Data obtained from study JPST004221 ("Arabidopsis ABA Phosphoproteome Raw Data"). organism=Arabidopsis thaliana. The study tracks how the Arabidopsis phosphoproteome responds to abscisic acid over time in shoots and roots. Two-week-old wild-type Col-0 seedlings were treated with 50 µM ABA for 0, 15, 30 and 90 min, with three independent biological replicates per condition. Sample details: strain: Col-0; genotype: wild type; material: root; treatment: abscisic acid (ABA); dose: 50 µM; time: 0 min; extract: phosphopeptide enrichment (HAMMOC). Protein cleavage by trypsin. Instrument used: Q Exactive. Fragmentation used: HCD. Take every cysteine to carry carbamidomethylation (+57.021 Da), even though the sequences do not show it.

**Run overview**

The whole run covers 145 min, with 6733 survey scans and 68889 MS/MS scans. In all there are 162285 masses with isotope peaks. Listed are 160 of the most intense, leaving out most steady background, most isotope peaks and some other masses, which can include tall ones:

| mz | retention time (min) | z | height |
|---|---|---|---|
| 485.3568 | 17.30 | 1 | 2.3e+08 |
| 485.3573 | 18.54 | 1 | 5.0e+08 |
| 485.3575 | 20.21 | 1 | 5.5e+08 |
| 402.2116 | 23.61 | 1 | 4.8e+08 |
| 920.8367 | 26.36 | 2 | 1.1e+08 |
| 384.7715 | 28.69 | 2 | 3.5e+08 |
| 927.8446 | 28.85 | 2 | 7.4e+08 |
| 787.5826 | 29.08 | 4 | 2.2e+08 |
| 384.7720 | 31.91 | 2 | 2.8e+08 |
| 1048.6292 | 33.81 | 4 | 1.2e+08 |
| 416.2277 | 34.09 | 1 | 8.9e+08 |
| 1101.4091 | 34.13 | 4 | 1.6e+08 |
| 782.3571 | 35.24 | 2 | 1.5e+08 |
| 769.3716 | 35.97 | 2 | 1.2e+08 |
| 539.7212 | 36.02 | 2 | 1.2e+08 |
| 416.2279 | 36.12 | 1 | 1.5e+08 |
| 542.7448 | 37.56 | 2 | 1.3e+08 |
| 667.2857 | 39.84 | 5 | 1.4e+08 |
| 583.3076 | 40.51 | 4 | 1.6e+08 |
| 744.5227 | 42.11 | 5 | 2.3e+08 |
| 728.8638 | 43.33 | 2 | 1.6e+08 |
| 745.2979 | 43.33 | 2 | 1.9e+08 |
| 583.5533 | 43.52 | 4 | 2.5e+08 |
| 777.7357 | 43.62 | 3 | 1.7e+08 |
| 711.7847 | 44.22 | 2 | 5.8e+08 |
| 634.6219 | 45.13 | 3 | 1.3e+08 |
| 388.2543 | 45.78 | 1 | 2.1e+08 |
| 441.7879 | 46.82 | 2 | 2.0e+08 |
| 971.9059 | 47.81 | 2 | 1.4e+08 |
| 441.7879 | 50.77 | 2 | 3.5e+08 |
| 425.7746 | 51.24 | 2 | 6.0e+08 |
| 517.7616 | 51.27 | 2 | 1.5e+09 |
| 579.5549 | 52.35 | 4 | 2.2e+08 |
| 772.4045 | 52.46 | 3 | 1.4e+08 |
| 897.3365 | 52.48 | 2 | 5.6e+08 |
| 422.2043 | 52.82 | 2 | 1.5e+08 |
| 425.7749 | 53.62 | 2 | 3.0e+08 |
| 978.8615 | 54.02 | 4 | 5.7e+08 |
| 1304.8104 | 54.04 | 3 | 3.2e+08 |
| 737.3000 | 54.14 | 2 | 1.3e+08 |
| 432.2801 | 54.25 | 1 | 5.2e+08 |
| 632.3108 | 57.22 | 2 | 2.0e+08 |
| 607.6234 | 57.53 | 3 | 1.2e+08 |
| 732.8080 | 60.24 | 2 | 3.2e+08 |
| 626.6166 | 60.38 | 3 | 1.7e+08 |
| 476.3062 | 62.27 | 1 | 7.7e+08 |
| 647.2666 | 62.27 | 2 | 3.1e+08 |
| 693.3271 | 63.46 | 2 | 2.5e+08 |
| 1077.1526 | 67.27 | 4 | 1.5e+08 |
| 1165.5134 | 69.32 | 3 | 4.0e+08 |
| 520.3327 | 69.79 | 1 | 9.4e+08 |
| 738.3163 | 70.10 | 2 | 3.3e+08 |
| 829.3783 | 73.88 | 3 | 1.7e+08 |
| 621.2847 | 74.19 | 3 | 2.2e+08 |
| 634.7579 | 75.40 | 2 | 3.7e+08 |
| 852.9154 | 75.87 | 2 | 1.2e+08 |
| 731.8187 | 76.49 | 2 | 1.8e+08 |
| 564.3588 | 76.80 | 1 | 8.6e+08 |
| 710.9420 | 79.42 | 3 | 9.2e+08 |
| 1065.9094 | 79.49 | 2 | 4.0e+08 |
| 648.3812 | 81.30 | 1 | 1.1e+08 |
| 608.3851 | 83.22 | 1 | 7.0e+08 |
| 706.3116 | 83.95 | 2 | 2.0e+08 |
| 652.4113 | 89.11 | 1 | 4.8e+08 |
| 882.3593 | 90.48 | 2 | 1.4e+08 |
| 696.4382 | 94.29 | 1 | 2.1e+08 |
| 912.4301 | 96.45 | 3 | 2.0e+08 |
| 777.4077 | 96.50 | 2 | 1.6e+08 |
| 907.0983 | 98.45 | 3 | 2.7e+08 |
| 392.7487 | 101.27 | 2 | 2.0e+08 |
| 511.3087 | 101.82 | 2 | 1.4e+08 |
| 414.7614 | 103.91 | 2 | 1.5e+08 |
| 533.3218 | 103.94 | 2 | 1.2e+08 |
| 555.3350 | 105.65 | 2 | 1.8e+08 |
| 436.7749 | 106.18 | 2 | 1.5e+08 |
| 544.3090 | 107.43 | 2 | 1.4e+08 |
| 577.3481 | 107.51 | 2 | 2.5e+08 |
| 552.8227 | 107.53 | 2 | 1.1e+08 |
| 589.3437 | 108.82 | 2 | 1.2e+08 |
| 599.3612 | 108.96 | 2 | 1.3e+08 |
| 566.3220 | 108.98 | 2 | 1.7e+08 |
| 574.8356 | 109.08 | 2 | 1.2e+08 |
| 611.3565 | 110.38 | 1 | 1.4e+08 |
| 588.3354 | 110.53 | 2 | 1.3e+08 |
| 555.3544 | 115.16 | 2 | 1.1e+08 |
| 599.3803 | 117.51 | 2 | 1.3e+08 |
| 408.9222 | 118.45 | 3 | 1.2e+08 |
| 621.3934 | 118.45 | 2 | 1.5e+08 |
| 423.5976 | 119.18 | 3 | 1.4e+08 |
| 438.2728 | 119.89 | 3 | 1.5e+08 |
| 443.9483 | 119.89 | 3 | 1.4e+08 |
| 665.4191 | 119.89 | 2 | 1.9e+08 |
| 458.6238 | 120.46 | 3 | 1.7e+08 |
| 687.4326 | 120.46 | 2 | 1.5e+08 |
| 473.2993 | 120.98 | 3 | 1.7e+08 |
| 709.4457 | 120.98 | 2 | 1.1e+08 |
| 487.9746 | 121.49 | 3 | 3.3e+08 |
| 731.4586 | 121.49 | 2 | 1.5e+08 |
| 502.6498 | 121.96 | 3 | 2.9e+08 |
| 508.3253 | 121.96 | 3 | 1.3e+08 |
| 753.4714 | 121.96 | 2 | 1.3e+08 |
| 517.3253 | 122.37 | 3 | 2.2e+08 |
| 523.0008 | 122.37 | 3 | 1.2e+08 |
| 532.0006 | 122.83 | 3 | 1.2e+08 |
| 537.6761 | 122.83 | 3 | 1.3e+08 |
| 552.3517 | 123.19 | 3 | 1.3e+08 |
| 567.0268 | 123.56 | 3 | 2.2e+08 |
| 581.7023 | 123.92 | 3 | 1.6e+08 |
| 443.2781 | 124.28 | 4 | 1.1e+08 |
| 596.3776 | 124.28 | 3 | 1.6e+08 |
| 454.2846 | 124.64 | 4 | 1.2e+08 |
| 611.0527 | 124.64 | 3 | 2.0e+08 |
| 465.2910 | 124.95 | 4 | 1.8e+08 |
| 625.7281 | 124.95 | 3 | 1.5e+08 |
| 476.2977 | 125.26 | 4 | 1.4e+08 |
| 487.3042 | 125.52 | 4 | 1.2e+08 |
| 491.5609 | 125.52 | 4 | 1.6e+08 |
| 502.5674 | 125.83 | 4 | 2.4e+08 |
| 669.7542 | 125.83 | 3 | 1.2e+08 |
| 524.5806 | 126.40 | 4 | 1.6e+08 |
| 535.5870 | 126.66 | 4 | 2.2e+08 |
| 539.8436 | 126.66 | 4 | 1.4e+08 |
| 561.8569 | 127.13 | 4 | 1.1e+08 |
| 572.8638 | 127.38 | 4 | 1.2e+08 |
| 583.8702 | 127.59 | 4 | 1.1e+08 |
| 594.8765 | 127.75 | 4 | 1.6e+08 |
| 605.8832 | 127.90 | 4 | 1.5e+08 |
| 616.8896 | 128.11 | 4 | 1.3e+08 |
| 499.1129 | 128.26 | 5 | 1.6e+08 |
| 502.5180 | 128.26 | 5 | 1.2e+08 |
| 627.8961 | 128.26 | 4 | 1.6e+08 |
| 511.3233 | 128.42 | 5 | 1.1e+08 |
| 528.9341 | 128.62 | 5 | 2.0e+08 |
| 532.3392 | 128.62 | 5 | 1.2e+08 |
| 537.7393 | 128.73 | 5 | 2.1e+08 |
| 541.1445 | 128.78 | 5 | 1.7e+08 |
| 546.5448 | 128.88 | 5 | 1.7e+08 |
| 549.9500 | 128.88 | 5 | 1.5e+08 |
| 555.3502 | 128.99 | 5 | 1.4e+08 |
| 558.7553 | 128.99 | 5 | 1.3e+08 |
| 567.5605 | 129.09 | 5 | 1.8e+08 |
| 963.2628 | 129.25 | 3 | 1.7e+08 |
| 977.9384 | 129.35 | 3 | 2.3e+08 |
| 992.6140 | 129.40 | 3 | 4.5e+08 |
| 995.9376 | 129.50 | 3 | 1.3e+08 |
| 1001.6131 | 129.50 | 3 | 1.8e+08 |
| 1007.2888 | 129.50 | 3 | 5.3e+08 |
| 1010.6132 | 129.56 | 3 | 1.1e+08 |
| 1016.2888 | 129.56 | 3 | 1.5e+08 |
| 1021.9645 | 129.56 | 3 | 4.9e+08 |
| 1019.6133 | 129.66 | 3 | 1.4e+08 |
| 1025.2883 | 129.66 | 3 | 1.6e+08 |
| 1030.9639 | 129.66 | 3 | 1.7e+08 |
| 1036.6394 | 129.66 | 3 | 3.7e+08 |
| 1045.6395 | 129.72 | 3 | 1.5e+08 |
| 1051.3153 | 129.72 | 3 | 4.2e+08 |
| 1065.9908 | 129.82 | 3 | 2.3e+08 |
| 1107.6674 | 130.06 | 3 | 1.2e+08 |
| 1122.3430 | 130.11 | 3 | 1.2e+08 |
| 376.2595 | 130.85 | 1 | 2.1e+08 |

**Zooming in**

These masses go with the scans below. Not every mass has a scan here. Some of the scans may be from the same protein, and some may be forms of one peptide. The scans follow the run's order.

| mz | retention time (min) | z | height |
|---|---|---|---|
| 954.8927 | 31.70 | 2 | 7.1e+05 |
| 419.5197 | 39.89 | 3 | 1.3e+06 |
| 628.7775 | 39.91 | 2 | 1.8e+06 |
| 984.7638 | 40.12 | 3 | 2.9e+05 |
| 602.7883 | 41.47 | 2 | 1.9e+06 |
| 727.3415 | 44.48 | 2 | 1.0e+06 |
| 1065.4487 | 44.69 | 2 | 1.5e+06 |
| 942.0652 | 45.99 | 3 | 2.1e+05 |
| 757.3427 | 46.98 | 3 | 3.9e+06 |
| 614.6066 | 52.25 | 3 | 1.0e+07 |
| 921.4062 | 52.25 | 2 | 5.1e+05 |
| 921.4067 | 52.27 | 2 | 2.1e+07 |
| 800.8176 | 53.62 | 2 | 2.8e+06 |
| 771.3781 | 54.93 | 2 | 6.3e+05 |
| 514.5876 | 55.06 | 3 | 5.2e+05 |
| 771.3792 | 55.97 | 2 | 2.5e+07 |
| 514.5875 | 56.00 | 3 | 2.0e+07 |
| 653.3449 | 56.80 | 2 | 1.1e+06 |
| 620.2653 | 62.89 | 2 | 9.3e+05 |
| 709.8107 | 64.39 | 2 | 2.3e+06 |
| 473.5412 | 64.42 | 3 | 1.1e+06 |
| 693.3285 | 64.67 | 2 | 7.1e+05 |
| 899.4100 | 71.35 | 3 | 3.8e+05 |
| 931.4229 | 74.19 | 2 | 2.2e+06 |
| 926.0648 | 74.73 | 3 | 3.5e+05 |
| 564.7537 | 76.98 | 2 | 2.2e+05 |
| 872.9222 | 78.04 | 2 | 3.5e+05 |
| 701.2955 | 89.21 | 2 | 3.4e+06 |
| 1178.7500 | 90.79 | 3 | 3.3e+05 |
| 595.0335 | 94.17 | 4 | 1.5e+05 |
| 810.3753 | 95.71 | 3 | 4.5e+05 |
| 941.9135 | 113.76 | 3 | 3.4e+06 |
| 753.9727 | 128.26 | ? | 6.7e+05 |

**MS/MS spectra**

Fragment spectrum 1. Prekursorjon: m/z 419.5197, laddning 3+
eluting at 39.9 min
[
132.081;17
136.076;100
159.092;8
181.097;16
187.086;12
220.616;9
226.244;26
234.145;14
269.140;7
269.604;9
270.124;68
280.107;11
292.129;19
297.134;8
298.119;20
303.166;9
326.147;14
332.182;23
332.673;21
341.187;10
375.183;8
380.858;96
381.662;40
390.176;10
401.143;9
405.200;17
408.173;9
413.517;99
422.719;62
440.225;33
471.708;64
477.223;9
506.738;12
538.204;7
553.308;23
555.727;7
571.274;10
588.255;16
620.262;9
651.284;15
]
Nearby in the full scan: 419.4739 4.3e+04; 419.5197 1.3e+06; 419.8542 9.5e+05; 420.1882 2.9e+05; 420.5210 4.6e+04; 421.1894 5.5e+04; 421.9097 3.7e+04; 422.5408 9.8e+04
Annotation:
imm(Y) 136.076
imm(W) 159.092
y4-H3PO4++ 220.616
y2 234.145
y4++ 269.604
int(YQ) 292.129
b2-H2O 297.134
b2-NH3 298.119
y3-H3PO4 303.166
y5++ 326.147
y6-H3PO4++ 341.187
y6-NH3++ 381.662
y6++ 390.176
y3 401.143
precursor-H2O+++ 413.517
y7-H3PO4++ 422.719
y4-H3PO4 440.225
y7++ 471.708
b8-H3PO4++ 506.738
y4 538.204
y5-H3PO4 553.308
b8++ 555.727
b4-H2O 588.255
y5 651.284
Likeliest peptide: QWYQLHS(ph)SK
Posterior probability: 0.95
Protein: UDENN domain-containing protein (At2g20320, A0A5S9WZH8)

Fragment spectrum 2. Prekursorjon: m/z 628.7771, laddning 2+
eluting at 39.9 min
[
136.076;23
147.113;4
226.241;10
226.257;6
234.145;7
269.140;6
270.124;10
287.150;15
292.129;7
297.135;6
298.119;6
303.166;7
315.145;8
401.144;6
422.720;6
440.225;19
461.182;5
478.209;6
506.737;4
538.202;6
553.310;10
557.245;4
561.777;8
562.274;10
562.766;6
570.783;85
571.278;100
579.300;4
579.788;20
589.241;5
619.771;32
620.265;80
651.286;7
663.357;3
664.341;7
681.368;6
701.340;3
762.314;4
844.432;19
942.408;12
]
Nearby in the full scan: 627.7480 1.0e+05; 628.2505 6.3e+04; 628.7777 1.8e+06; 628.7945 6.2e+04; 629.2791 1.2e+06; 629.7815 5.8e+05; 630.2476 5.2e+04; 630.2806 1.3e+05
The same neutral mass as scan 1, in a different charge state and at about the same time. Shared peaks include that scan's y2, y3, y4 and y5.
Annotation:
imm(Y) 136.076
y1 147.113
y2 234.145
a2 287.150
int(YQ) 292.129
b2-H2O 297.135
b2-NH3 298.119
y3-H3PO4 303.166
b2 315.145
y3 401.144
y7-H3PO4++ 422.720
y4-H3PO4 440.225
b3-NH3 461.182
b3 478.209
b8-H3PO4++ 506.737
y4 538.202
y5-H3PO4 553.310
precursor-H3PO4++ 579.788
b4-NH3 589.241
precursor-H2O++ 619.771
precursor-NH3++ 620.265
y5 651.286
y6-H3PO4 681.368
b5-H2O 701.340
y6-NH3 762.314
y7-H3PO4 844.432
y7 942.408
Likeliest peptide: QWYQLHS(ph)SK
Posterior probability: 0.90
Could also be: QWYQLHSS(ph)K, 0.05
Localization is not certain.
Protein: UDENN domain-containing protein (At2g20320, A0A5S9WZH8)

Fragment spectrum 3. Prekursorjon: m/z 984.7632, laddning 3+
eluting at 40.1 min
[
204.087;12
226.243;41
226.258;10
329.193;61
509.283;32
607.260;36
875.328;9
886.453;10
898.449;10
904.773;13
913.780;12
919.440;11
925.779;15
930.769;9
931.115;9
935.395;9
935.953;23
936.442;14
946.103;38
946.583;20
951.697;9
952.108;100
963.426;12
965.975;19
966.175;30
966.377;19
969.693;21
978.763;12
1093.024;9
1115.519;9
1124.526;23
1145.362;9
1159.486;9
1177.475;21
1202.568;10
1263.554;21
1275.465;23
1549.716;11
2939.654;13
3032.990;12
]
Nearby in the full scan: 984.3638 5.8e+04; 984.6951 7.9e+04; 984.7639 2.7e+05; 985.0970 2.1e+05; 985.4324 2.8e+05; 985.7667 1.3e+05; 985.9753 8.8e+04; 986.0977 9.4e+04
Annotation:
y3 329.193
y5-H3PO4 509.283
y5 607.260
b17-H2O++ 936.442
precursor-H3PO4+++ 952.108
precursor-CH4SO+++ 963.426
precursor-H2O+++ 978.763
b21-H3PO4++ 1124.526
b11 1202.568
b23-H3PO4++ 1263.554
y11 1275.465
b14 1549.716
Likeliest peptide: KSQVQESVSNDTM(ox)VKPDSSTT(ph)PT(ph)PGR
Posterior probability: 0.25
Could also be: KSQVQESVSNDTM(ox)VKPDSS(ph)TTPT(ph)PGR, 0.15; KSQVQESVSNDTM(ox)VKPDS(ph)STTPT(ph)PGR, 0.15; something unlisted, 0.45
Localization is not certain.
Protein: Phototropin-2 (PHOT2, P93025), if the peptide is right

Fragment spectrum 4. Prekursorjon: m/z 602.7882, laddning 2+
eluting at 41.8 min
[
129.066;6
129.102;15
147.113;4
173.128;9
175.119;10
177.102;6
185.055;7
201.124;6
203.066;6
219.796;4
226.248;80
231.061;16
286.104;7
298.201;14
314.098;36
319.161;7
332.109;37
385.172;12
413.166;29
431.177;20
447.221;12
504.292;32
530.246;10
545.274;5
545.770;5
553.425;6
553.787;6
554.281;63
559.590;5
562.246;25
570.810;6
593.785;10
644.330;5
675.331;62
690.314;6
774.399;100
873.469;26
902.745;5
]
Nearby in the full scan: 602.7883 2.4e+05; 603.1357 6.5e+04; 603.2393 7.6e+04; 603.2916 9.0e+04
Annotation:
int(GA) 129.066
y1-H2O 129.102
y1 147.113
int(TV-CO) 173.128
int(TV) 201.124
a2 203.066
b2 231.061
b3-H2O 314.098
y3 319.161
b3 332.109
b4-H2O 413.166
b4 431.177
y5 447.221
b5 530.246
y11++ 545.274
y6 562.246
precursor-H2O++ 593.785
y7 675.331
y8 774.399
y9 873.469
Likeliest peptide: DDTVVLDGAGDK
Posterior probability: 0.99
Protein: Chaperonin CPN60-like 1, mitochondrial (At2g33210, Q8L7B5)

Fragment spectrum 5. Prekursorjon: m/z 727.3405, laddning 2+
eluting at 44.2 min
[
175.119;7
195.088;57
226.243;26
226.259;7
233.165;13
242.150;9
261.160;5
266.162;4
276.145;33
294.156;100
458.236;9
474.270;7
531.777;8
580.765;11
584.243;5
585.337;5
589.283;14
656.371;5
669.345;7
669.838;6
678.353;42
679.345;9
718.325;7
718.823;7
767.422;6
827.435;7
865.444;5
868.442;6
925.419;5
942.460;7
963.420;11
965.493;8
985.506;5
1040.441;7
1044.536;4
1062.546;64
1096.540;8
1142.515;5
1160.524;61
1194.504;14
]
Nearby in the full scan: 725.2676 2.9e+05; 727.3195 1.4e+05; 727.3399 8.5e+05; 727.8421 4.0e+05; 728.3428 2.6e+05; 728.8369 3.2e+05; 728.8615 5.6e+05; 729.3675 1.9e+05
Annotation:
b2 195.088
a3 266.162
b3-H2O 276.145
b3 294.156
y10-H3PO4++ 531.777
y10++ 580.765
y5 589.283
precursor-H3PO4++ 678.353
precursor-NH3++ 718.823
b8-H3PO4 767.422
y8-H3PO4 868.442
y9-H3PO4 965.493
y10-H3PO4 1062.546
y10-H2O 1142.515
y10 1160.524
Likeliest peptide: HGVPPPLS(ph)PETDK
Posterior probability: 0.90
Protein: LEAF RUST 10 DISEASE-RESISTANCE LOCUS RECEPTOR-LIKE PROTEIN KINASE-like 1.3 (LRK10L-1.3, Q8VYG0)

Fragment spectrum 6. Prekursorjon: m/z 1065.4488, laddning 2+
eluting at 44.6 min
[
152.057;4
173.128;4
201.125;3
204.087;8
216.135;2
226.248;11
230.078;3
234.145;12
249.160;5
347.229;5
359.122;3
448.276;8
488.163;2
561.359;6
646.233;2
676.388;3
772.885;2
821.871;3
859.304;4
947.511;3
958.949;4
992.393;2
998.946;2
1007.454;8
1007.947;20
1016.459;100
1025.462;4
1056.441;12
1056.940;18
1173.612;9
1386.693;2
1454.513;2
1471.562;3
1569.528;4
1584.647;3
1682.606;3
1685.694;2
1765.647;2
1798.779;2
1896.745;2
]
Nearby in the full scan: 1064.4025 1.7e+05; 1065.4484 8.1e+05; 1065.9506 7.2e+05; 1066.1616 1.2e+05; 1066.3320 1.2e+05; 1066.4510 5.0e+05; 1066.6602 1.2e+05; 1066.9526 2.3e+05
Annotation:
int(LS-CO) 173.128
int(LS) 201.125
y2-H2O 216.135
b2 230.078
y2 234.145
y3 347.229
b3 359.122
y4 448.276
b4 488.163
y5 561.359
b6 646.233
y6 676.388
y15-H3PO4++ 772.885
y15++ 821.871
b9-H3PO4 859.304
y8 947.511
y18-H3PO4++ 958.949
b18++ 992.393
y18++ 1007.947
precursor-H3PO4++ 1016.459
precursor-H2O++ 1056.441
precursor-NH3++ 1056.940
y10 1173.612
y13-H3PO4 1386.693
b13 1454.513
b14-H3PO4 1471.562
b14 1569.528
b15-H3PO4 1584.647
b15 1682.606
b16-H3PO4 1685.694
b16-H2O 1765.647
b17-H3PO4 1798.779
b17 1896.745
Likeliest peptide: DNEESASGS(ph)PERDDITLSK
Posterior probability: 0.75
Could also be: DNEESAS(ph)GSPERDDITLSK, 0.25
Localization is not certain.
Protein: UDENN domain-containing protein (At2g20320, A0A5S9WZH8)

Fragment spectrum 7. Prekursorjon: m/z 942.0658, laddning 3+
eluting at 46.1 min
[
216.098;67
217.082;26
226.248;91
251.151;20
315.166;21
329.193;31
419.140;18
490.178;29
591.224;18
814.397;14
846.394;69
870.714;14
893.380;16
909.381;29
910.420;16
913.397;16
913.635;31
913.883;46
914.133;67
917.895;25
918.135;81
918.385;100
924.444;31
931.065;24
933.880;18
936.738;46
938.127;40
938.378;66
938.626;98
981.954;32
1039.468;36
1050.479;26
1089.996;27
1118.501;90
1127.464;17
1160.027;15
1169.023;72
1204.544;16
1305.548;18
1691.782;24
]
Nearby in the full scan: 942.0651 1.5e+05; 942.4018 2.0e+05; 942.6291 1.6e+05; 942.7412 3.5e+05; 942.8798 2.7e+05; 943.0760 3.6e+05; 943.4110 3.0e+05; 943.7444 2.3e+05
Annotation:
b2 216.098
b3 315.166
y3 329.193
b12-NH3 1305.548
Likeliest peptide: SQVQESVSNDTM(ox)VKPDSS(ph)TTPT(ph)PGR
Posterior probability: 0.05
Could also be: SQVQESVSNDTM(ox)VKPDSSTT(ph)PT(ph)PGR, 0.05; SQVQESVSNDTM(ox)VKPDS(ph)STTPT(ph)PGR, 0.05; SQVQESVSNDTM(ox)VKPDS(ph)STT(ph)PTPGR, 0.05; something unlisted, 0.80
Localization is not certain.
Protein: Phototropin-2 (PHOT2, P93025), if the peptide is right

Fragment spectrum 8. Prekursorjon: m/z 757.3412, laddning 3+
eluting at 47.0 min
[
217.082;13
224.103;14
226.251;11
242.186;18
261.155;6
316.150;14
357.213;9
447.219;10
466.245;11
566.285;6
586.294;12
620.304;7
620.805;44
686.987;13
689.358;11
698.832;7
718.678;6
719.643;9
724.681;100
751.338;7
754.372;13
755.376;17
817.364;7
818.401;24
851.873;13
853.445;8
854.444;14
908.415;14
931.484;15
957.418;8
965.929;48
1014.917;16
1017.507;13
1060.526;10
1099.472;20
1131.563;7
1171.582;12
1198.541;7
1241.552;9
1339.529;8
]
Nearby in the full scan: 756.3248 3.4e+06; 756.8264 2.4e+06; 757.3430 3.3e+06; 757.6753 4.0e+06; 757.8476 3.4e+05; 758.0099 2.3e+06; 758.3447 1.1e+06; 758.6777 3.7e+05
Annotation:
b2 242.186
b3 357.213
y4 447.219
y8++ 466.245
y10++ 566.285
y6 689.358
y18+++ 719.643
precursor-H3PO4+++ 724.681
precursor-H2O+++ 751.338
y14++ 817.364
y7 818.401
y15-H3PO4++ 851.873
y16-H3PO4++ 908.415
y8 931.484
y17-H3PO4++ 965.929
y17++ 1014.917
y9 1060.526
y10 1131.563
b11-H3PO4 1241.552
b11 1339.529
Likeliest peptide: LKDLS(ph)EDEEAEIENKGNEK
Posterior probability: 0.99
Protein: M phase phosphoprotein 10 (MPP10, Q9FJY5)

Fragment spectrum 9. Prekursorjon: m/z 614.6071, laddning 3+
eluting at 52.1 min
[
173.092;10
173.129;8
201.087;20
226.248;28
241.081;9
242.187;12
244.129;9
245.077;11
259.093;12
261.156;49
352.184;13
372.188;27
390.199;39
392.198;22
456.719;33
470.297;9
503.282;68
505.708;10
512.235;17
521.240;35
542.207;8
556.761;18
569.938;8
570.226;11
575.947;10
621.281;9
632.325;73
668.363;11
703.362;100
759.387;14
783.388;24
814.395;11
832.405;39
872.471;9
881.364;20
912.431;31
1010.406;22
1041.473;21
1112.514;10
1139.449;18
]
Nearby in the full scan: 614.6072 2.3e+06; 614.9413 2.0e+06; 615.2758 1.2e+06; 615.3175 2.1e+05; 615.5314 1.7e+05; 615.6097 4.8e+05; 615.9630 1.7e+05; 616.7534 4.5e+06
Relative to scan 8, this peptide measures about 428.20 Da lighter. The peaks in common include that scan's b2. Shifted by that mass: scan 8's y6 to 261.156 (y2 here), y7 to 390.199 (y3 here), y8 to 503.282 (y4 here), y9 to 632.325 (y5 here), y10 to 703.362 (y6 here).
Annotation:
int(EA-CO) 173.092
int(EA) 201.087
int(EE-H2O) 241.081
b2 242.187
y2-NH3 244.129
int(ED) 245.077
int(EE) 259.093
y2 261.156
y6++ 352.184
y3-H2O 372.188
y3 390.199
b7-H3PO4++ 392.198
b8-H3PO4++ 456.719
b4 470.297
y4 503.282
b8++ 505.708
b9-H3PO4++ 521.240
b10-H3PO4++ 556.761
b9++ 570.226
b11-H3PO4++ 621.281
y5 632.325
b6-H3PO4 668.363
y6 703.362
b7-H3PO4 783.388
y7-H2O 814.395
y7 832.405
b7 881.364
b8-H3PO4 912.431
b8 1010.406
b9-H3PO4 1041.473
b10-H3PO4 1112.514
b9 1139.449
Likeliest peptide: LKDLS(ph)EDEEAEIENK
Posterior probability: 0.99
Protein: M phase phosphoprotein 10 (MPP10, Q9FJY5)

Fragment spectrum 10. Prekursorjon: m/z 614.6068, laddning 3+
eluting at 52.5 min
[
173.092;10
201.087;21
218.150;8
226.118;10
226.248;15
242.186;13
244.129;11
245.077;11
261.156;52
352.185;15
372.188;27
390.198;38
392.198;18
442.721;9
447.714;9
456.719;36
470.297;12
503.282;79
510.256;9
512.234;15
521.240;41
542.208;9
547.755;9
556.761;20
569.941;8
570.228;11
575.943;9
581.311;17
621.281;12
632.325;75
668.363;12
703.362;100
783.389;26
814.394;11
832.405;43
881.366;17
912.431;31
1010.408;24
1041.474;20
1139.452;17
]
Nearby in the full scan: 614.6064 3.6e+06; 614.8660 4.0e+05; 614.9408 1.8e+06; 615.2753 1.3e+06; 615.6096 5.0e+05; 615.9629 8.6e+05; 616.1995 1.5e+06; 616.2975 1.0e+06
The same precursor as scan 9 and at about the same time. Recurring here: that scan's b9++, y2, y3, y4, y5, y6, y6++ and y7.
Annotation:
int(EA-CO) 173.092
int(EA) 201.087
b2 242.186
y2-NH3 244.129
int(ED) 245.077
y2 261.156
y6++ 352.185
y3-H2O 372.188
y3 390.198
b7-H3PO4++ 392.198
b8-H3PO4++ 456.719
b4 470.297
y4 503.282
b9-H3PO4++ 521.240
b10-H3PO4++ 556.761
b9++ 570.228
b11-H3PO4++ 621.281
y5 632.325
b6-H3PO4 668.363
y6 703.362
b7-H3PO4 783.389
y7-H2O 814.394
y7 832.405
b7 881.366
b8-H3PO4 912.431
b8 1010.408
b9-H3PO4 1041.474
b9 1139.452
Likeliest peptide: LKDLS(ph)EDEEAEIENK
Posterior probability: 0.99
Protein: M phase phosphoprotein 10 (MPP10, Q9FJY5)

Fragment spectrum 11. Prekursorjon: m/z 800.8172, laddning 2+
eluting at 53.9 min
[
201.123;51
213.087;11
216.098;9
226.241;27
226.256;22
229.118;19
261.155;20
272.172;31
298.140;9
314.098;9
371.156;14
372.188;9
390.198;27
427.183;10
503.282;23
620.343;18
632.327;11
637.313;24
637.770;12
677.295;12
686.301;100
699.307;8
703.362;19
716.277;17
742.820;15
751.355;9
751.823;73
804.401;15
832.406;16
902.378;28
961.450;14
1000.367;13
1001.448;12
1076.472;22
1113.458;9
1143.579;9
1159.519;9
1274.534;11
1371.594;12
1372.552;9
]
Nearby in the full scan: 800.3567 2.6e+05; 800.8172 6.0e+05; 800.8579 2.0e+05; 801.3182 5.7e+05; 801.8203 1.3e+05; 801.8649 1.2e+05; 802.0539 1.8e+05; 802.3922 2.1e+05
Against scan 10, this peptide measures about 241.18 Da lighter. Shared peaks include scan 10's y2, y3, y4, y5, y6 and y7. Shifted by that mass: that scan's b4 to 229.118 (b2 here).
Annotation:
a2 201.123
b2 229.118
y2 261.155
b3-H3PO4 298.140
y3-H2O 372.188
y3 390.198
b4-H3PO4 427.183
y4 503.282
y5 632.327
y11-H3PO4++ 637.770
y6 703.362
precursor-H3PO4++ 751.823
y7 832.406
y8 961.450
b9-H3PO4 1000.367
y9 1076.472
b10-H3PO4 1113.458
y11-H3PO4 1274.534
Likeliest peptide: DLS(ph)EDEEAEIENK
Posterior probability: 0.99
Protein: M phase phosphoprotein 10 (MPP10, Q9FJY5)

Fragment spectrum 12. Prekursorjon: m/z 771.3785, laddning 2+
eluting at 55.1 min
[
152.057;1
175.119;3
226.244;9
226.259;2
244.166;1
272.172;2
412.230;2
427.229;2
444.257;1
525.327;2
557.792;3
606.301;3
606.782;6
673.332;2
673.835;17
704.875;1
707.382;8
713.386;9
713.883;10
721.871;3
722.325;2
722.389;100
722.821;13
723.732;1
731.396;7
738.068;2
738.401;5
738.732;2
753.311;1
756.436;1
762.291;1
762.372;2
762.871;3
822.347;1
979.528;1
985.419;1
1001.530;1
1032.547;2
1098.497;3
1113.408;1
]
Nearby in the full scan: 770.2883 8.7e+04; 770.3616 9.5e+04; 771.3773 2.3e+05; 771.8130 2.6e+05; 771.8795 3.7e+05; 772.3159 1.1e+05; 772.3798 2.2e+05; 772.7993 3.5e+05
Annotation:
y1 175.119
b4-H3PO4 412.230
y4-NH3 427.229
y4 444.257
precursor-H3PO4++ 722.389
y7 756.436
precursor-H2O++ 762.372
precursor-NH3++ 762.871
y9 1032.547
b9 1098.497
Likeliest peptide: RVSS(ph)FEALQPATR
Posterior probability: 0.60
Could also be: RVS(ph)SFEALQPATR, 0.30
Localization is not certain.
Protein: Uncharacterized protein (AN1_LOCUS6532, A0A654EU67)

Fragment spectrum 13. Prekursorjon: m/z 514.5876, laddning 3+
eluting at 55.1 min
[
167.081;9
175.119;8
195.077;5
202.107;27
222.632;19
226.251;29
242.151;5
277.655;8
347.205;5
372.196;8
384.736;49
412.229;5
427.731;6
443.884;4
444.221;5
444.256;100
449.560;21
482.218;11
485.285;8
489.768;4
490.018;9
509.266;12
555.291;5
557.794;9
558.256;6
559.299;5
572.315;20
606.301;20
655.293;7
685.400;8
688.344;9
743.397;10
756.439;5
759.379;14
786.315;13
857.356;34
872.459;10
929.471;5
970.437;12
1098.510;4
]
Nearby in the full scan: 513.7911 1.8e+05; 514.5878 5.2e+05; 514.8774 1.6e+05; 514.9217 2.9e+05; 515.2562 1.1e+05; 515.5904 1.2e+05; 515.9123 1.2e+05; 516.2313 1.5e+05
Annotation:
y1 175.119
y4++ 222.632
int(LQ) 242.151
y5-H2O++ 277.655
y3 347.205
b4-H3PO4 412.229
y4 444.256
y5-NH3 555.291
b5-H3PO4 559.299
y5 572.315
y6 685.400
b6-H3PO4 688.344
y7 756.439
b7-H3PO4 759.379
b6 786.315
b7 857.356
b8-H3PO4 872.459
b8 970.437
Likeliest peptide: RVSS(ph)FEALQPATR
Posterior probability: 0.50
Could also be: RVS(ph)SFEALQPATR, 0.45
Localization is not certain.
Protein: Uncharacterized protein (AN1_LOCUS6532, A0A654EU67)

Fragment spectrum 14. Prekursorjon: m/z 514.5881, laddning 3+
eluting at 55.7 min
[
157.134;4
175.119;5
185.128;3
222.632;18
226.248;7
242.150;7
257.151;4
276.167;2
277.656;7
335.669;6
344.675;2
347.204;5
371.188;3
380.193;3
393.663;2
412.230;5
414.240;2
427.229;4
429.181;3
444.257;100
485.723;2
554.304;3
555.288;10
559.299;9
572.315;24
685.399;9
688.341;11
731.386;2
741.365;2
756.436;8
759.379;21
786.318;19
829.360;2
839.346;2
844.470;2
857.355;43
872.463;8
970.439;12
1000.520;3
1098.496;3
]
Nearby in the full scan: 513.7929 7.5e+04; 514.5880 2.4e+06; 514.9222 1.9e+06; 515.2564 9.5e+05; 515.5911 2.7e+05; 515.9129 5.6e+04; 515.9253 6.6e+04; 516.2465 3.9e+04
Annotation:
int(AL-CO) 157.134
y1 175.119
int(AL) 185.128
y4++ 222.632
int(LQ) 242.150
y2 276.167
y5-H2O++ 277.656
b6-H3PO4++ 344.675
y3 347.204
b7-H3PO4++ 380.193
b6++ 393.663
b4-H3PO4 412.230
y4-NH3 427.229
b7++ 429.181
y4 444.257
b8++ 485.723
y5-H2O 554.304
y5-NH3 555.288
b5-H3PO4 559.299
y5 572.315
y6 685.399
b6-H3PO4 688.341
y7 756.436
b7-H3PO4 759.379
b6 786.318
a7 829.360
b7-H2O 839.346
b7 857.355
b8-H3PO4 872.463
b8 970.439
b9-H3PO4 1000.520
b9 1098.496
Likeliest peptide: RVSS(ph)FEALQPATR
Posterior probability: 0.50
Could also be: RVS(ph)SFEALQPATR, 0.45
Localization is not certain.
Protein: Uncharacterized protein (AN1_LOCUS6532, A0A654EU67)

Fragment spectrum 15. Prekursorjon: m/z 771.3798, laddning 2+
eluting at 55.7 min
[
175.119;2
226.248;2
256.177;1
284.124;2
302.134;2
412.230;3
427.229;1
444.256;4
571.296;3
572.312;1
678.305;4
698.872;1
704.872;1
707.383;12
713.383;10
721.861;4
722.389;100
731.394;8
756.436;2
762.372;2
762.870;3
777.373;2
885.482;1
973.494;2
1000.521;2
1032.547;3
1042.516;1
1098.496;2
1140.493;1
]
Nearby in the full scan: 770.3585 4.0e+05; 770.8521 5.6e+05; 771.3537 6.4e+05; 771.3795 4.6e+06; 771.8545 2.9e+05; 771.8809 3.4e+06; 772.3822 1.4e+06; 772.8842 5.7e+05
Annotation:
y1 175.119
b2 256.177
b4-H3PO4 412.230
y4-NH3 427.229
y4 444.256
y5 572.312
precursor-H3PO4++ 722.389
y7 756.436
precursor-H2O++ 762.372
precursor-NH3++ 762.870
y8 885.482
b9-H3PO4 1000.521
y9 1032.547
b9 1098.496
Likeliest peptide: RVSS(ph)FEALQPATR
Posterior probability: 0.55
Could also be: RVS(ph)SFEALQPATR, 0.40
Localization is not certain.
Protein: Uncharacterized protein (AN1_LOCUS6532, A0A654EU67)

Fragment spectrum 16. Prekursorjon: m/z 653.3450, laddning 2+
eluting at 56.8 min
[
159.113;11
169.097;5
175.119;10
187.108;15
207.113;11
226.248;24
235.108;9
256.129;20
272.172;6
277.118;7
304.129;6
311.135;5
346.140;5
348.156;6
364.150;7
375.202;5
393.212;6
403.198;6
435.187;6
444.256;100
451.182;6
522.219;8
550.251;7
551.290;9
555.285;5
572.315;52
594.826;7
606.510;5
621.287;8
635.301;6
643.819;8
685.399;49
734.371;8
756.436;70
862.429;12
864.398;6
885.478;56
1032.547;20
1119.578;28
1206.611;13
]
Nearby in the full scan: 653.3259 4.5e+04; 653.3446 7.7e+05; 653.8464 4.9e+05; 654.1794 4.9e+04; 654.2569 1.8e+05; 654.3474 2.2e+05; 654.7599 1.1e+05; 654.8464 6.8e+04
Annotation:
a2 159.113
b2-H2O 169.097
y1 175.119
b2 187.108
int(SF-CO) 207.113
int(SF) 235.108
b3-H2O 256.129
int(FE) 277.118
int(SFE-H2O) 346.140
int(FEA) 348.156
int(SFE) 364.150
b4-H2O 403.198
int(SFEA) 435.187
y4 444.256
int(SSFE) 451.182
b5 550.251
y10-H2O++ 551.290
y5-NH3 555.285
y5 572.315
b6 621.287
y6 685.399
b7 734.371
y7 756.436
b8 862.429
y8 885.478
y9 1032.547
y10 1119.578
y11 1206.611
Likeliest peptide: VSSFEALQPATR
Posterior probability: 0.99
Protein: Uncharacterized protein (AN1_LOCUS6532, A0A654EU67)

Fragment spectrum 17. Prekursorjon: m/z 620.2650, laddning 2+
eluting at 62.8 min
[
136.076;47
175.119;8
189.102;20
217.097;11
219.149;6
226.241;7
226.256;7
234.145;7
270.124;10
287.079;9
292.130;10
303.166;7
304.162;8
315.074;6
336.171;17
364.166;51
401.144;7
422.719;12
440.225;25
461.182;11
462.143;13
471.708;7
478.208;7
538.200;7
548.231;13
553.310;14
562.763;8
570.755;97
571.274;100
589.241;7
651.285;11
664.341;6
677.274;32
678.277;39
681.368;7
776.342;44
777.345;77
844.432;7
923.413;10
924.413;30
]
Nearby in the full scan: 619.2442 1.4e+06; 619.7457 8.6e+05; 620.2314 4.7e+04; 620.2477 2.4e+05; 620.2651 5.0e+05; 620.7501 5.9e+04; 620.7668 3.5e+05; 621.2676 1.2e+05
Compared with scan 1, the neutral mass is about 17.02 Da lighter. Shared peaks include that scan's y2, y3, y4, y5 and y7++.
Annotation:
imm(Y) 136.076
y2 234.145
a2 270.124
y3-H3PO4 303.166
y3 401.144
y7-H3PO4++ 422.719
y4-H3PO4 440.225
b3 461.182
y7++ 471.708
int(WYQ) 478.208
y4 538.200
y5-H3PO4 553.310
precursor-H3PO4++ 571.274
b4 589.241
y5 651.285
y6-H3PO4 681.368
y7-H3PO4 844.432
Likeliest peptide: (pyro)-QWYQLHS(ph)SK
Posterior probability: 0.85
Could also be: (pyro)-QWYQLHSS(ph)K, 0.15
Localization is not certain.
Protein: UDENN domain-containing protein (At2g20320, A0A5S9WZH8)

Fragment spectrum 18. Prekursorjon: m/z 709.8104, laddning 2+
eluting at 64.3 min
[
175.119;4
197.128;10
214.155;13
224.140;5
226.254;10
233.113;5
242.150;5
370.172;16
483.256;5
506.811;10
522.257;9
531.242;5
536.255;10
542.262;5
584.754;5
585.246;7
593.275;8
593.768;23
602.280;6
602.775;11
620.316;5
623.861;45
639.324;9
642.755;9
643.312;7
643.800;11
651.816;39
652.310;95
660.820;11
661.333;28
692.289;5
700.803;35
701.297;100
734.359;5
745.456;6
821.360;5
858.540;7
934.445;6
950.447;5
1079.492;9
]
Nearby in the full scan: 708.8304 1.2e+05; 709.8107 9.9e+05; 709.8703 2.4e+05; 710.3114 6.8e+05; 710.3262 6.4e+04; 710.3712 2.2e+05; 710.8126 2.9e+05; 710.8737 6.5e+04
Annotation:
a2 214.155
b2-H2O 224.140
y2 233.113
b2 242.150
y3 370.172
y4 483.256
b9-H2O++ 584.754
b9-NH3++ 585.246
b10-H3PO4++ 602.280
y5 620.316
b10-NH3++ 642.755
precursor-H3PO4++ 660.820
precursor-H2O++ 700.803
precursor-NH3++ 701.297
y6 734.359
y8-H3PO4 950.447
y9-H3PO4 1079.492
Likeliest peptide: QLES(ph)FNHLHDV
Posterior probability: 0.99
Protein: Cysteine proteinase inhibitor 1 (CYS1, Q945Q1)

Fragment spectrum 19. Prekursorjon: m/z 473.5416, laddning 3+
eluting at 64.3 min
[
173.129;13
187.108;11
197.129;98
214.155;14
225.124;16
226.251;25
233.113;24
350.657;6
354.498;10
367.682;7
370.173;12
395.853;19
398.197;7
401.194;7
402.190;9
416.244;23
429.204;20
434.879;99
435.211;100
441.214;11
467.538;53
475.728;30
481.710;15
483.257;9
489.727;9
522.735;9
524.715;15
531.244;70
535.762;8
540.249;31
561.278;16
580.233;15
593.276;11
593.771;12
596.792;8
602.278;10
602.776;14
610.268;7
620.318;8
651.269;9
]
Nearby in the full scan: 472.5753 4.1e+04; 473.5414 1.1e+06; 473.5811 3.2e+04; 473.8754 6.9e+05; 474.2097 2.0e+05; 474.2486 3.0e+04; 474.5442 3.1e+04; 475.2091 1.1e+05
Same neutral mass as scan 18, in a different charge state and at about the same time. The peaks in common include scan 18's y2, y3, y4 and y5.
Annotation:
a2 214.155
b2-NH3 225.124
y2 233.113
y6++ 367.682
y3 370.173
y7++ 441.214
precursor-H2O+++ 467.538
y8-H3PO4++ 475.728
y4 483.257
y8++ 524.715
y9-H3PO4++ 540.249
y9-H2O++ 580.233
y10-H3PO4++ 596.792
b10-H3PO4++ 602.278
b10-H3PO4++ iso1 602.776
y5 620.318
b10++ 651.269
Likeliest peptide: QLES(ph)FNHLHDV
Posterior probability: 0.99
Protein: Cysteine proteinase inhibitor 1 (CYS1, Q945Q1)

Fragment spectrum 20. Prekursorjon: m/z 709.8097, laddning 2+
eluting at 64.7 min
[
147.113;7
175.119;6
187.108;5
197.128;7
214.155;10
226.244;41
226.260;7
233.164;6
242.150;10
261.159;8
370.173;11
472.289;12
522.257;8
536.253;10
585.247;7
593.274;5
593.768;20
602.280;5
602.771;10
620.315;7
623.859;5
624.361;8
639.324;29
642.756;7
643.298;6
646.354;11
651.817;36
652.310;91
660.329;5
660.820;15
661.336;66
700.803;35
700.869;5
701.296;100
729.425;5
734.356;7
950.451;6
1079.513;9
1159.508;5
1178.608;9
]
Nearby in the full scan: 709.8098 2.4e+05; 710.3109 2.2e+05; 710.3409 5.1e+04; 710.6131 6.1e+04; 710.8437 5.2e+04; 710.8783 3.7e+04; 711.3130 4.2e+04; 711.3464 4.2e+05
Same precursor as scan 18 and at about the same time. Shared peaks include scan 18's b2, y3, y5 and y6.
Annotation:
a2 214.155
b2 242.150
y3 370.173
b9-NH3++ 585.247
b10-H3PO4++ 602.280
y5 620.315
b10-NH3++ 642.756
precursor-H3PO4++ 660.820
precursor-H2O++ 700.803
precursor-NH3++ 701.296
y6 734.356
y8-H3PO4 950.451
Likeliest peptide: QLES(ph)FNHLHDV
Posterior probability: 0.99
Protein: Cysteine proteinase inhibitor 1 (CYS1, Q945Q1)

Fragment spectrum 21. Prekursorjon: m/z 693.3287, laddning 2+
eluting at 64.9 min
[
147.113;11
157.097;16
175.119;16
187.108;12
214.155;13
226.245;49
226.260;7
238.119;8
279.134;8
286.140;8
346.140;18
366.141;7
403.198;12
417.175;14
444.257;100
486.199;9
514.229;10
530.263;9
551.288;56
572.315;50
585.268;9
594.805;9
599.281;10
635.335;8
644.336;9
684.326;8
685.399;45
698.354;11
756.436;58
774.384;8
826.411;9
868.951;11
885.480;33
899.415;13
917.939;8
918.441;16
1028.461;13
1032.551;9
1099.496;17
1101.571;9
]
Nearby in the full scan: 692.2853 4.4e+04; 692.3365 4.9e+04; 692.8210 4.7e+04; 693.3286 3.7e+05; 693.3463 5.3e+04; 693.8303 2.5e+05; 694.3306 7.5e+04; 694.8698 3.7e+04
Compared with scan 16, the neutral mass is about 79.97 Da heavier. Shared peaks include that scan's b2, y1, y4, y5, y6, y7, y8 and y9.
Annotation:
y1 175.119
b2 187.108
b4-H3PO4 403.198
y4 444.257
y10-H3PO4++ 551.288
y5 572.315
y11-H3PO4++ 594.805
precursor-H3PO4++ 644.336
precursor-H2O++ 684.326
y6 685.399
y7 756.436
y8 885.480
y9 1032.551
y10-H3PO4 1101.571
Likeliest peptide: VSS(ph)FEALQPATR
Posterior probability: 0.99
Protein: Uncharacterized protein (AN1_LOCUS6532, A0A654EU67)

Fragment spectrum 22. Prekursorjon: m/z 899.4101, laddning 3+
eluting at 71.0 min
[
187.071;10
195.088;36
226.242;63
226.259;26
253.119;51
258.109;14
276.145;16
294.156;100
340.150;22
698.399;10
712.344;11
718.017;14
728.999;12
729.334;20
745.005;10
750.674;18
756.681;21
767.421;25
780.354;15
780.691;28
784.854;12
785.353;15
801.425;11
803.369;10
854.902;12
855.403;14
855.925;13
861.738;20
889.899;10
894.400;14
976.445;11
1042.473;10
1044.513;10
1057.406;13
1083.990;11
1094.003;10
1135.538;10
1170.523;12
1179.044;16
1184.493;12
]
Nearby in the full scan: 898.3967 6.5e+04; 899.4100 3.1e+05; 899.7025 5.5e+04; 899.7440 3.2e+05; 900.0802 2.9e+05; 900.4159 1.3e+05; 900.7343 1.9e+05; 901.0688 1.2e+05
Annotation:
b2 195.088
y2 253.119
b3-H2O 276.145
b3 294.156
y3 340.150
b7 698.399
b8-H3PO4 767.421
y16++ 803.369
b16++ 854.902
b16++ iso1 855.403
b17-NH3++ 889.899
b19-H2O++ 976.445
b20++ 1042.473
b21-H2O++ 1083.990
b23-NH3++ 1170.523
b23++ 1179.044
Likeliest peptide: HGVPPPLS(ph)PETDKTTASSSNTTASSF
Posterior probability: 0.85
Could also be: something unlisted, 0.15
Protein: LEAF RUST 10 DISEASE-RESISTANCE LOCUS RECEPTOR-LIKE PROTEIN KINASE-like 1.3 (LRK10L-1.3, Q8VYG0)

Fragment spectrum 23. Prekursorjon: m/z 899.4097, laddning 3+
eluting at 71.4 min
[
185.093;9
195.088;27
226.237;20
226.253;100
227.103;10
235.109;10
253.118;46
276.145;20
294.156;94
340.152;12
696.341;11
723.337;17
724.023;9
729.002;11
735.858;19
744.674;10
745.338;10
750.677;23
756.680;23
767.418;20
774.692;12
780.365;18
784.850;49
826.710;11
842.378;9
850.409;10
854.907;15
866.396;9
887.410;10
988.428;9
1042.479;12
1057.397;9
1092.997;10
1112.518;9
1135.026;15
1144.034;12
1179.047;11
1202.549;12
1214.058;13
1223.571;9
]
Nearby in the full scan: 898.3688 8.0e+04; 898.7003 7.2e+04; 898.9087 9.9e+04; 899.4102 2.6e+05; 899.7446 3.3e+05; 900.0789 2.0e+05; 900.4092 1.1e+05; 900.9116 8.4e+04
The same precursor as scan 22 and at about the same time. The peaks in common include scan 22's b2, b3, b16++, b20++, b23++, y2 and y3.
Annotation:
b2 195.088
int(PE) 227.103
y2-H2O 235.109
y2 253.118
b3-H2O 276.145
b3 294.156
y3 340.152
b8-H3PO4 767.418
b16++ 854.907
y10 988.428
b20++ 1042.479
b21++ 1092.997
b22-NH3++ 1135.026
b23++ 1179.047
b24-NH3++ 1214.058
Likeliest peptide: HGVPPPLS(ph)PETDKTTASSSNTTASSF
Posterior probability: 0.85
Could also be: something unlisted, 0.15
Protein: LEAF RUST 10 DISEASE-RESISTANCE LOCUS RECEPTOR-LIKE PROTEIN KINASE-like 1.3 (LRK10L-1.3, Q8VYG0)

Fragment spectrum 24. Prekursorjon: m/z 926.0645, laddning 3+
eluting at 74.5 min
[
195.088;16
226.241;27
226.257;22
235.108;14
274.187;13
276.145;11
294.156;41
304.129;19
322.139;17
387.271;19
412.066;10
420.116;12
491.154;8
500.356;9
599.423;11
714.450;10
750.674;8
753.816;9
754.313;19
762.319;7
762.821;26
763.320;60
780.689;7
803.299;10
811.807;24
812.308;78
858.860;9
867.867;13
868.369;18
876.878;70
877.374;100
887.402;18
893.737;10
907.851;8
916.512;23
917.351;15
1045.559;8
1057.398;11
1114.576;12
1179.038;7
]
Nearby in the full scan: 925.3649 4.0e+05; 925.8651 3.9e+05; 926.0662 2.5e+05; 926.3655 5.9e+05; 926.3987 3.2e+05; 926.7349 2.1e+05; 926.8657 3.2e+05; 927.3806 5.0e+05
Annotation:
b2 195.088
y2-H3PO4 235.108
b3-H2O 276.145
b3 294.156
y3-H3PO4 322.139
y3 420.116
y4 491.154
b23++ 1179.038
Likeliest peptide: HGVPPPLS(ph)PETDKTTASSSNTTASS(ph)F
Posterior probability: 0.40
Could also be: HGVPPPLS(ph)PETDKTTASSSNTTAS(ph)SF, 0.10; something unlisted, 0.50
Localization is not certain.
Protein: LEAF RUST 10 DISEASE-RESISTANCE LOCUS RECEPTOR-LIKE PROTEIN KINASE-like 1.3 (LRK10L-1.3, Q8VYG0), if the peptide is right

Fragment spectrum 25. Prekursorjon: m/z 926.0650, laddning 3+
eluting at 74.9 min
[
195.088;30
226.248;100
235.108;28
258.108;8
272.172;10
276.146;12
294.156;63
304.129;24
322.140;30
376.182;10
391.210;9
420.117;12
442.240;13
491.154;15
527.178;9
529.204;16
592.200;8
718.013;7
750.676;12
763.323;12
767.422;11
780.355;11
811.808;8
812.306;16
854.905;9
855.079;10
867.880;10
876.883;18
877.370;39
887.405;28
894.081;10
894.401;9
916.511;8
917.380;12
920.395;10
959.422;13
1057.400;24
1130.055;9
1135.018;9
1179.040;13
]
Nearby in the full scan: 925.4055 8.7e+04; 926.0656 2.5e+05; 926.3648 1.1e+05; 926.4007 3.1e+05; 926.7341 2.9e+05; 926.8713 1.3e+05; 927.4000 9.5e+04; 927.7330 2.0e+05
Compared with scan 22, the neutral mass is about 79.96 Da heavier. Recurring here: that scan's b2, b3, b16++ and b23++. Moved by the same mass: that scan's y3 to 420.117.
Annotation:
b2 195.088
y2-H3PO4 235.108
b3-H2O 276.146
b3 294.156
y3-H3PO4 322.140
b4 391.210
y3 420.117
y4 491.154
y5 592.200
b8-H3PO4 767.422
b16++ 854.905
precursor-NH3+++ 920.395
b23-H3PO4++ 1130.055
b23++ 1179.040
Likeliest peptide: HGVPPPLS(ph)PETDKTTASSSNTTASS(ph)F
Posterior probability: 0.65
Could also be: HGVPPPLS(ph)PETDKTTASSSNTTAS(ph)SF, 0.15; something unlisted, 0.20
Localization is not certain.
Protein: LEAF RUST 10 DISEASE-RESISTANCE LOCUS RECEPTOR-LIKE PROTEIN KINASE-like 1.3 (LRK10L-1.3, Q8VYG0), if the peptide is right

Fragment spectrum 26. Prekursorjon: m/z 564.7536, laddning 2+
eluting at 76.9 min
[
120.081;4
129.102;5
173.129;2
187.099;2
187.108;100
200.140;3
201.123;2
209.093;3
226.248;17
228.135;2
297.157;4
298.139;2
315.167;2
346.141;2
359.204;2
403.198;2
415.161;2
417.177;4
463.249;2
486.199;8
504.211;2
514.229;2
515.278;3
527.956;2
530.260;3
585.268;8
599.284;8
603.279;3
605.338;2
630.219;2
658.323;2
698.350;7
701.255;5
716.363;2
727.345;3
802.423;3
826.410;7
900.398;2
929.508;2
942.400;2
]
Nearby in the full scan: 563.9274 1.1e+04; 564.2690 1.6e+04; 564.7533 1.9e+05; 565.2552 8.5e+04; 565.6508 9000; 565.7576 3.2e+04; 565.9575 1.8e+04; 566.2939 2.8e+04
Annotation:
imm(F) 120.081
y2 187.108
y3-H2O 297.157
y3-NH3 298.139
y3 315.167
b4-H3PO4 403.198
b6-H3PO4 603.279
b5 630.219
b6 701.255
b7-H3PO4 716.363
b8 942.400
Likeliest peptide: VS(ph)SFEALQPA
Posterior probability: 0.75
Could also be: VSS(ph)FEALQPA, 0.25
Localization is not certain.
Protein: Uncharacterized protein (AN1_LOCUS6532, A0A654EU67)

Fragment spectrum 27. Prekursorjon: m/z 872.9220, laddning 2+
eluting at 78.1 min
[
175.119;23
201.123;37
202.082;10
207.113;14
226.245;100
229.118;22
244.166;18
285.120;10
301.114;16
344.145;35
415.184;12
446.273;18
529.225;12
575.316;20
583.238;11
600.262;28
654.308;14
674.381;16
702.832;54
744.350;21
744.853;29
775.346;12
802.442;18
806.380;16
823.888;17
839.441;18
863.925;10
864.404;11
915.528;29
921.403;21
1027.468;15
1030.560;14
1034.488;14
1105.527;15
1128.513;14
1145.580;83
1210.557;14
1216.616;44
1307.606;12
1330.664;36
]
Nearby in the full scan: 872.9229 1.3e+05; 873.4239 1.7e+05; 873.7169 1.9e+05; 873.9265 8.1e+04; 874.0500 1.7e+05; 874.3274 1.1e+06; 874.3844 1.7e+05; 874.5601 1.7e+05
Annotation:
y1 175.119
a2 201.123
b2 229.118
int(DAN) 301.114
b3 344.145
b4 415.184
y4 446.273
b5 529.225
y5 575.316
b6-NH3 583.238
b6 600.262
y6 674.381
y7 802.442
precursor-NH3++ 864.404
y8 915.528
y9 1030.560
y10 1145.580
y11 1216.616
y12 1330.664
Likeliest peptide: DIDANAN(deam)DLQVESLAR
Posterior probability: 0.99
Protein: Cysteine proteinase inhibitor 1 (CYS1, Q945Q1)

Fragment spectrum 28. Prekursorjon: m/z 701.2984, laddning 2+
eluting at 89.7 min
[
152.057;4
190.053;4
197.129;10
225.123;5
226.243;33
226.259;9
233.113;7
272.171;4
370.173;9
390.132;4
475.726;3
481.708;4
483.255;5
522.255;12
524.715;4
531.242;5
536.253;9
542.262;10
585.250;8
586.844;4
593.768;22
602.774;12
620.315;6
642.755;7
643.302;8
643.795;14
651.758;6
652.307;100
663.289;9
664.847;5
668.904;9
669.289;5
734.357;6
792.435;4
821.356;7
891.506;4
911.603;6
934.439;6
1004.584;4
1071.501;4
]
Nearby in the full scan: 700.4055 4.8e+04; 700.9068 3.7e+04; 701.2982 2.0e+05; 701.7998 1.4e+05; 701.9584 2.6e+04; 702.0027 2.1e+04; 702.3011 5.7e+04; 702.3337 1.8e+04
Compared with scan 19, the neutral mass is about 17.02 Da lighter. Recurring here: scan 19's y2, y3, y4, y5 and y8++. Shifted by that mass, divided by the ion's charge: scan 19's b10++ to 642.755.
Annotation:
a2 197.129
b2 225.123
y2 233.113
y3 370.173
y8-H3PO4++ 475.726
y4 483.255
y8++ 524.715
b9-H3PO4++ 536.253
b10-H3PO4++ 593.768
y5 620.315
b10++ 642.755
precursor-H3PO4++ 652.307
y6 734.357
b7-H3PO4 821.356
b8-H3PO4 934.439
b9-H3PO4 1071.501
Likeliest peptide: (pyro)-QLES(ph)FNHLHDV
Posterior probability: 0.99
Protein: Cysteine proteinase inhibitor 1 (CYS1, Q945Q1)

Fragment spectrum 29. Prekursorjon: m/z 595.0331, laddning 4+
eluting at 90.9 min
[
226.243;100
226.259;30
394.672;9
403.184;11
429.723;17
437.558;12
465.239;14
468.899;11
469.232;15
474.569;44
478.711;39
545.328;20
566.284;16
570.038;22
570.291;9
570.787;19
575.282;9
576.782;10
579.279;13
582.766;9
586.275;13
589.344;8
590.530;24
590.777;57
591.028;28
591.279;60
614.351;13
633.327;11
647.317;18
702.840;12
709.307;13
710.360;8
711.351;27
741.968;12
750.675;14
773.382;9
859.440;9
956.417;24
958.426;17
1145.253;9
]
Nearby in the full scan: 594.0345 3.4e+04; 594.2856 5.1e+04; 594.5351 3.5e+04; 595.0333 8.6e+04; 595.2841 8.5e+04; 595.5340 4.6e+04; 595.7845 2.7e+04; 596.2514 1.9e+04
Annotation: no assignments
Likeliest peptide: none found

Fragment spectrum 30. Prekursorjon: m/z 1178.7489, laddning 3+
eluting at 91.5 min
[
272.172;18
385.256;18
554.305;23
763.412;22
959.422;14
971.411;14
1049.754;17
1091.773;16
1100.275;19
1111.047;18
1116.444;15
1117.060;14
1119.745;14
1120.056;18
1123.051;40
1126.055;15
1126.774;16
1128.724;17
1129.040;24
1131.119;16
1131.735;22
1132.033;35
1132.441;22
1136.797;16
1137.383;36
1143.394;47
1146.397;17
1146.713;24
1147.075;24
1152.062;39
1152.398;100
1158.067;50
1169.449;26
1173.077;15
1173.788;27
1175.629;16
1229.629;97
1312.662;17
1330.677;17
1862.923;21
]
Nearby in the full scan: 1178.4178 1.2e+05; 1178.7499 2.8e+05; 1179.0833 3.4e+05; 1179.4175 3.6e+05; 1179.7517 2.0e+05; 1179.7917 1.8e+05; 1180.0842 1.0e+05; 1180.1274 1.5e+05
Annotation: no assignments
Likeliest peptide: none found

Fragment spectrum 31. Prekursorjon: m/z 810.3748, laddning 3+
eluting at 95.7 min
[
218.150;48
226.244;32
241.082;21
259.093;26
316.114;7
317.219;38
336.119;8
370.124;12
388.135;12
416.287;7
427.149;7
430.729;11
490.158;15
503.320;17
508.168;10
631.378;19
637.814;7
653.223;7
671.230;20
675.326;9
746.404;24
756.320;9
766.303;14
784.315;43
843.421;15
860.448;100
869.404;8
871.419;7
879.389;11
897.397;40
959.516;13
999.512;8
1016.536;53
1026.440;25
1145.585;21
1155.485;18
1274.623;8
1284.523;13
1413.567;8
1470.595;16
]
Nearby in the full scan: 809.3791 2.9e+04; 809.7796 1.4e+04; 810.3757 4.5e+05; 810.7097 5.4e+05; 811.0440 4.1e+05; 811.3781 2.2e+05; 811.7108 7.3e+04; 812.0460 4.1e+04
Annotation:
y2 218.150
int(EE-H2O) 241.082
int(EE) 259.093
int(EEG) 316.114
y3 317.219
b3 336.119
int(EEE-H2O) 370.124
int(EEE) 388.135
y4 416.287
y8++ 430.729
b5-H2O 490.158
y5 503.320
b5 508.168
y6 631.378
y12++ 637.814
b6-H2O 653.223
b6 671.230
y7 746.404
a7 756.320
b7-H2O 766.303
b7 784.315
y8-NH3 843.421
y8 860.448
a8 869.404
b8-H2O 879.389
b8 897.397
y9 959.516
y10-NH3 999.512
y10 1016.536
b9 1026.440
y11 1145.585
b10 1155.485
y12 1274.623
b11 1284.523
b12 1413.567
b13 1470.595
Likeliest peptide: N(deam)GYGDYLIEEEEGVNDQSVVAK
Posterior probability: 0.99
Protein: Pyrophosphate-energized vacuolar membrane proton pump 1 (AVP1, P31414)

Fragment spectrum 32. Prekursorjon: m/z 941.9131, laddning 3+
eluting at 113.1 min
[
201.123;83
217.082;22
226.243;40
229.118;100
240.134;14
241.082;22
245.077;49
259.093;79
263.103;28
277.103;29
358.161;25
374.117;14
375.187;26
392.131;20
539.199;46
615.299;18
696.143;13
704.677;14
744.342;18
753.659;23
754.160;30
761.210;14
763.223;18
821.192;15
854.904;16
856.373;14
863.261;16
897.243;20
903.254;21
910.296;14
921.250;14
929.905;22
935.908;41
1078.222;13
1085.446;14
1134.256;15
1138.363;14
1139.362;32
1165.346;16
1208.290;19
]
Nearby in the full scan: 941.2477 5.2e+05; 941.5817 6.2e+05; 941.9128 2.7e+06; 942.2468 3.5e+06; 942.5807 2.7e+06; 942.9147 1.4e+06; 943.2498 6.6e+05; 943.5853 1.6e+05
Annotation: no assignments
Likeliest peptide: no confident match

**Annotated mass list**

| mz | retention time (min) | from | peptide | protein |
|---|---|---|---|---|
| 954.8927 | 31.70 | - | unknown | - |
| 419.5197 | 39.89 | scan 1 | QWYQLHS(ph)SK | UDENN domain-containing protein (A0A5S9WZH8) |
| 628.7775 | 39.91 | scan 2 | QWYQLHS(ph)SK (site uncertain) | UDENN domain-containing protein (A0A5S9WZH8) |
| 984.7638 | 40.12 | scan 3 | KSQVQESVSNDTM(ox)VKPDSSTT(ph)PT(ph)PGR (only a guess) | PHOT2, if the peptide is right |
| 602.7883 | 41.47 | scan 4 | DDTVVLDGAGDK | At2g33210 |
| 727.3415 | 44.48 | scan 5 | HGVPPPLS(ph)PETDK | LRK10L-1.3 |
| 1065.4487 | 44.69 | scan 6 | DNEESASGS(ph)PERDDITLSK (site uncertain) | UDENN domain-containing protein (A0A5S9WZH8) |
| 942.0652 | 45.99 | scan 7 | SQVQESVSNDTM(ox)VKPDSS(ph)TTPT(ph)PGR (only a guess) | PHOT2, if the peptide is right |
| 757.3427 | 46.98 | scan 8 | LKDLS(ph)EDEEAEIENKGNEK | MPP10 |
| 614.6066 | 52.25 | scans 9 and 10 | LKDLS(ph)EDEEAEIENK | MPP10 |
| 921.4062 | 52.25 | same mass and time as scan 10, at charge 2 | LKDLS(ph)EDEEAEIENK | MPP10 |
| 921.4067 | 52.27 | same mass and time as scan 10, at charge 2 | LKDLS(ph)EDEEAEIENK | MPP10 |
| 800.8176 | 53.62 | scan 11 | DLS(ph)EDEEAEIENK | MPP10 |
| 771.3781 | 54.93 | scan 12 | RVSS(ph)FEALQPATR (site uncertain) | Uncharacterized protein (A0A654EU67) |
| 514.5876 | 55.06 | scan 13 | RVSS(ph)FEALQPATR (site uncertain) | Uncharacterized protein (A0A654EU67) |
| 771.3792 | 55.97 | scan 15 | RVSS(ph)FEALQPATR (site uncertain) | Uncharacterized protein (A0A654EU67) |
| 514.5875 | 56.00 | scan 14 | RVSS(ph)FEALQPATR (site uncertain) | Uncharacterized protein (A0A654EU67) |
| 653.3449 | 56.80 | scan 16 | VSSFEALQPATR | Uncharacterized protein (A0A654EU67) |
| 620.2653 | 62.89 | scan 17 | (pyro)-QWYQLHS(ph)SK (site uncertain) | UDENN domain-containing protein (A0A5S9WZH8) |
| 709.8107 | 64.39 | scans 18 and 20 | QLES(ph)FNHLHDV | CYS1 |
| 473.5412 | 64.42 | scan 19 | QLES(ph)FNHLHDV | CYS1 |
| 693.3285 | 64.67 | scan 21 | VSS(ph)FEALQPATR | Uncharacterized protein (A0A654EU67) |
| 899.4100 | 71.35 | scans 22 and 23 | HGVPPPLS(ph)PETDKTTASSSNTTASSF | LRK10L-1.3 |
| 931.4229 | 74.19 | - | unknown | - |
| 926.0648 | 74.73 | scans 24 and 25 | HGVPPPLS(ph)PETDKTTASSSNTTASS(ph)F (uncertain) | LRK10L-1.3, if the peptide is right |
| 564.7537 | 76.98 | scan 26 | VS(ph)SFEALQPA (site uncertain) | Uncharacterized protein (A0A654EU67) |
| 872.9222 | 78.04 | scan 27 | DIDANAN(deam)DLQVESLAR | CYS1 |
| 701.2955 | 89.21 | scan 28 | (pyro)-QLES(ph)FNHLHDV | CYS1 |
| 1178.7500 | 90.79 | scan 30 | unknown | - |
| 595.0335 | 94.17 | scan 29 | unknown | - |
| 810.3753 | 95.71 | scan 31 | N(deam)GYGDYLIEEEEGVNDQSVVAK | AVP1 |
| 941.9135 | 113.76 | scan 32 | unknown | - |
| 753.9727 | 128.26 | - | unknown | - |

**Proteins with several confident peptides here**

- Scans 1, 2, 6 and 17: 2 peptides of UDENN domain-containing protein (At2g20320, A0A5S9WZH8). These scans cover residues 143-161 and 323-331 of its 1029 residues.
- Scans 5, 22 and 23: 2 peptides of LEAF RUST 10 DISEASE-RESISTANCE LOCUS RECEPTOR-LIKE PROTEIN KINASE-like 1.3 (LRK10L-1.3, Q8VYG0). These scans cover residues 661-686 of its 686 residues. Scans 24 and 25 may belong here too.
- Scans 8, 9, 10 and 11: 3 peptides of M phase phosphoprotein 10 (MPP10, Q9FJY5). These scans cover residues 260-278 of its 524 residues.
- Scans 12, 13, 14, 15, 16, 21 and 26: 3 peptides of Uncharacterized protein (AN1_LOCUS6532, A0A654EU67). These scans cover residues 215-227 of its 415 residues.
- Scans 18, 19, 20, 27 and 28: 2 peptides of Cysteine proteinase inhibitor 1 (CYS1, Q945Q1). These scans cover residues 15-30 and 91-101 of its 101 residues.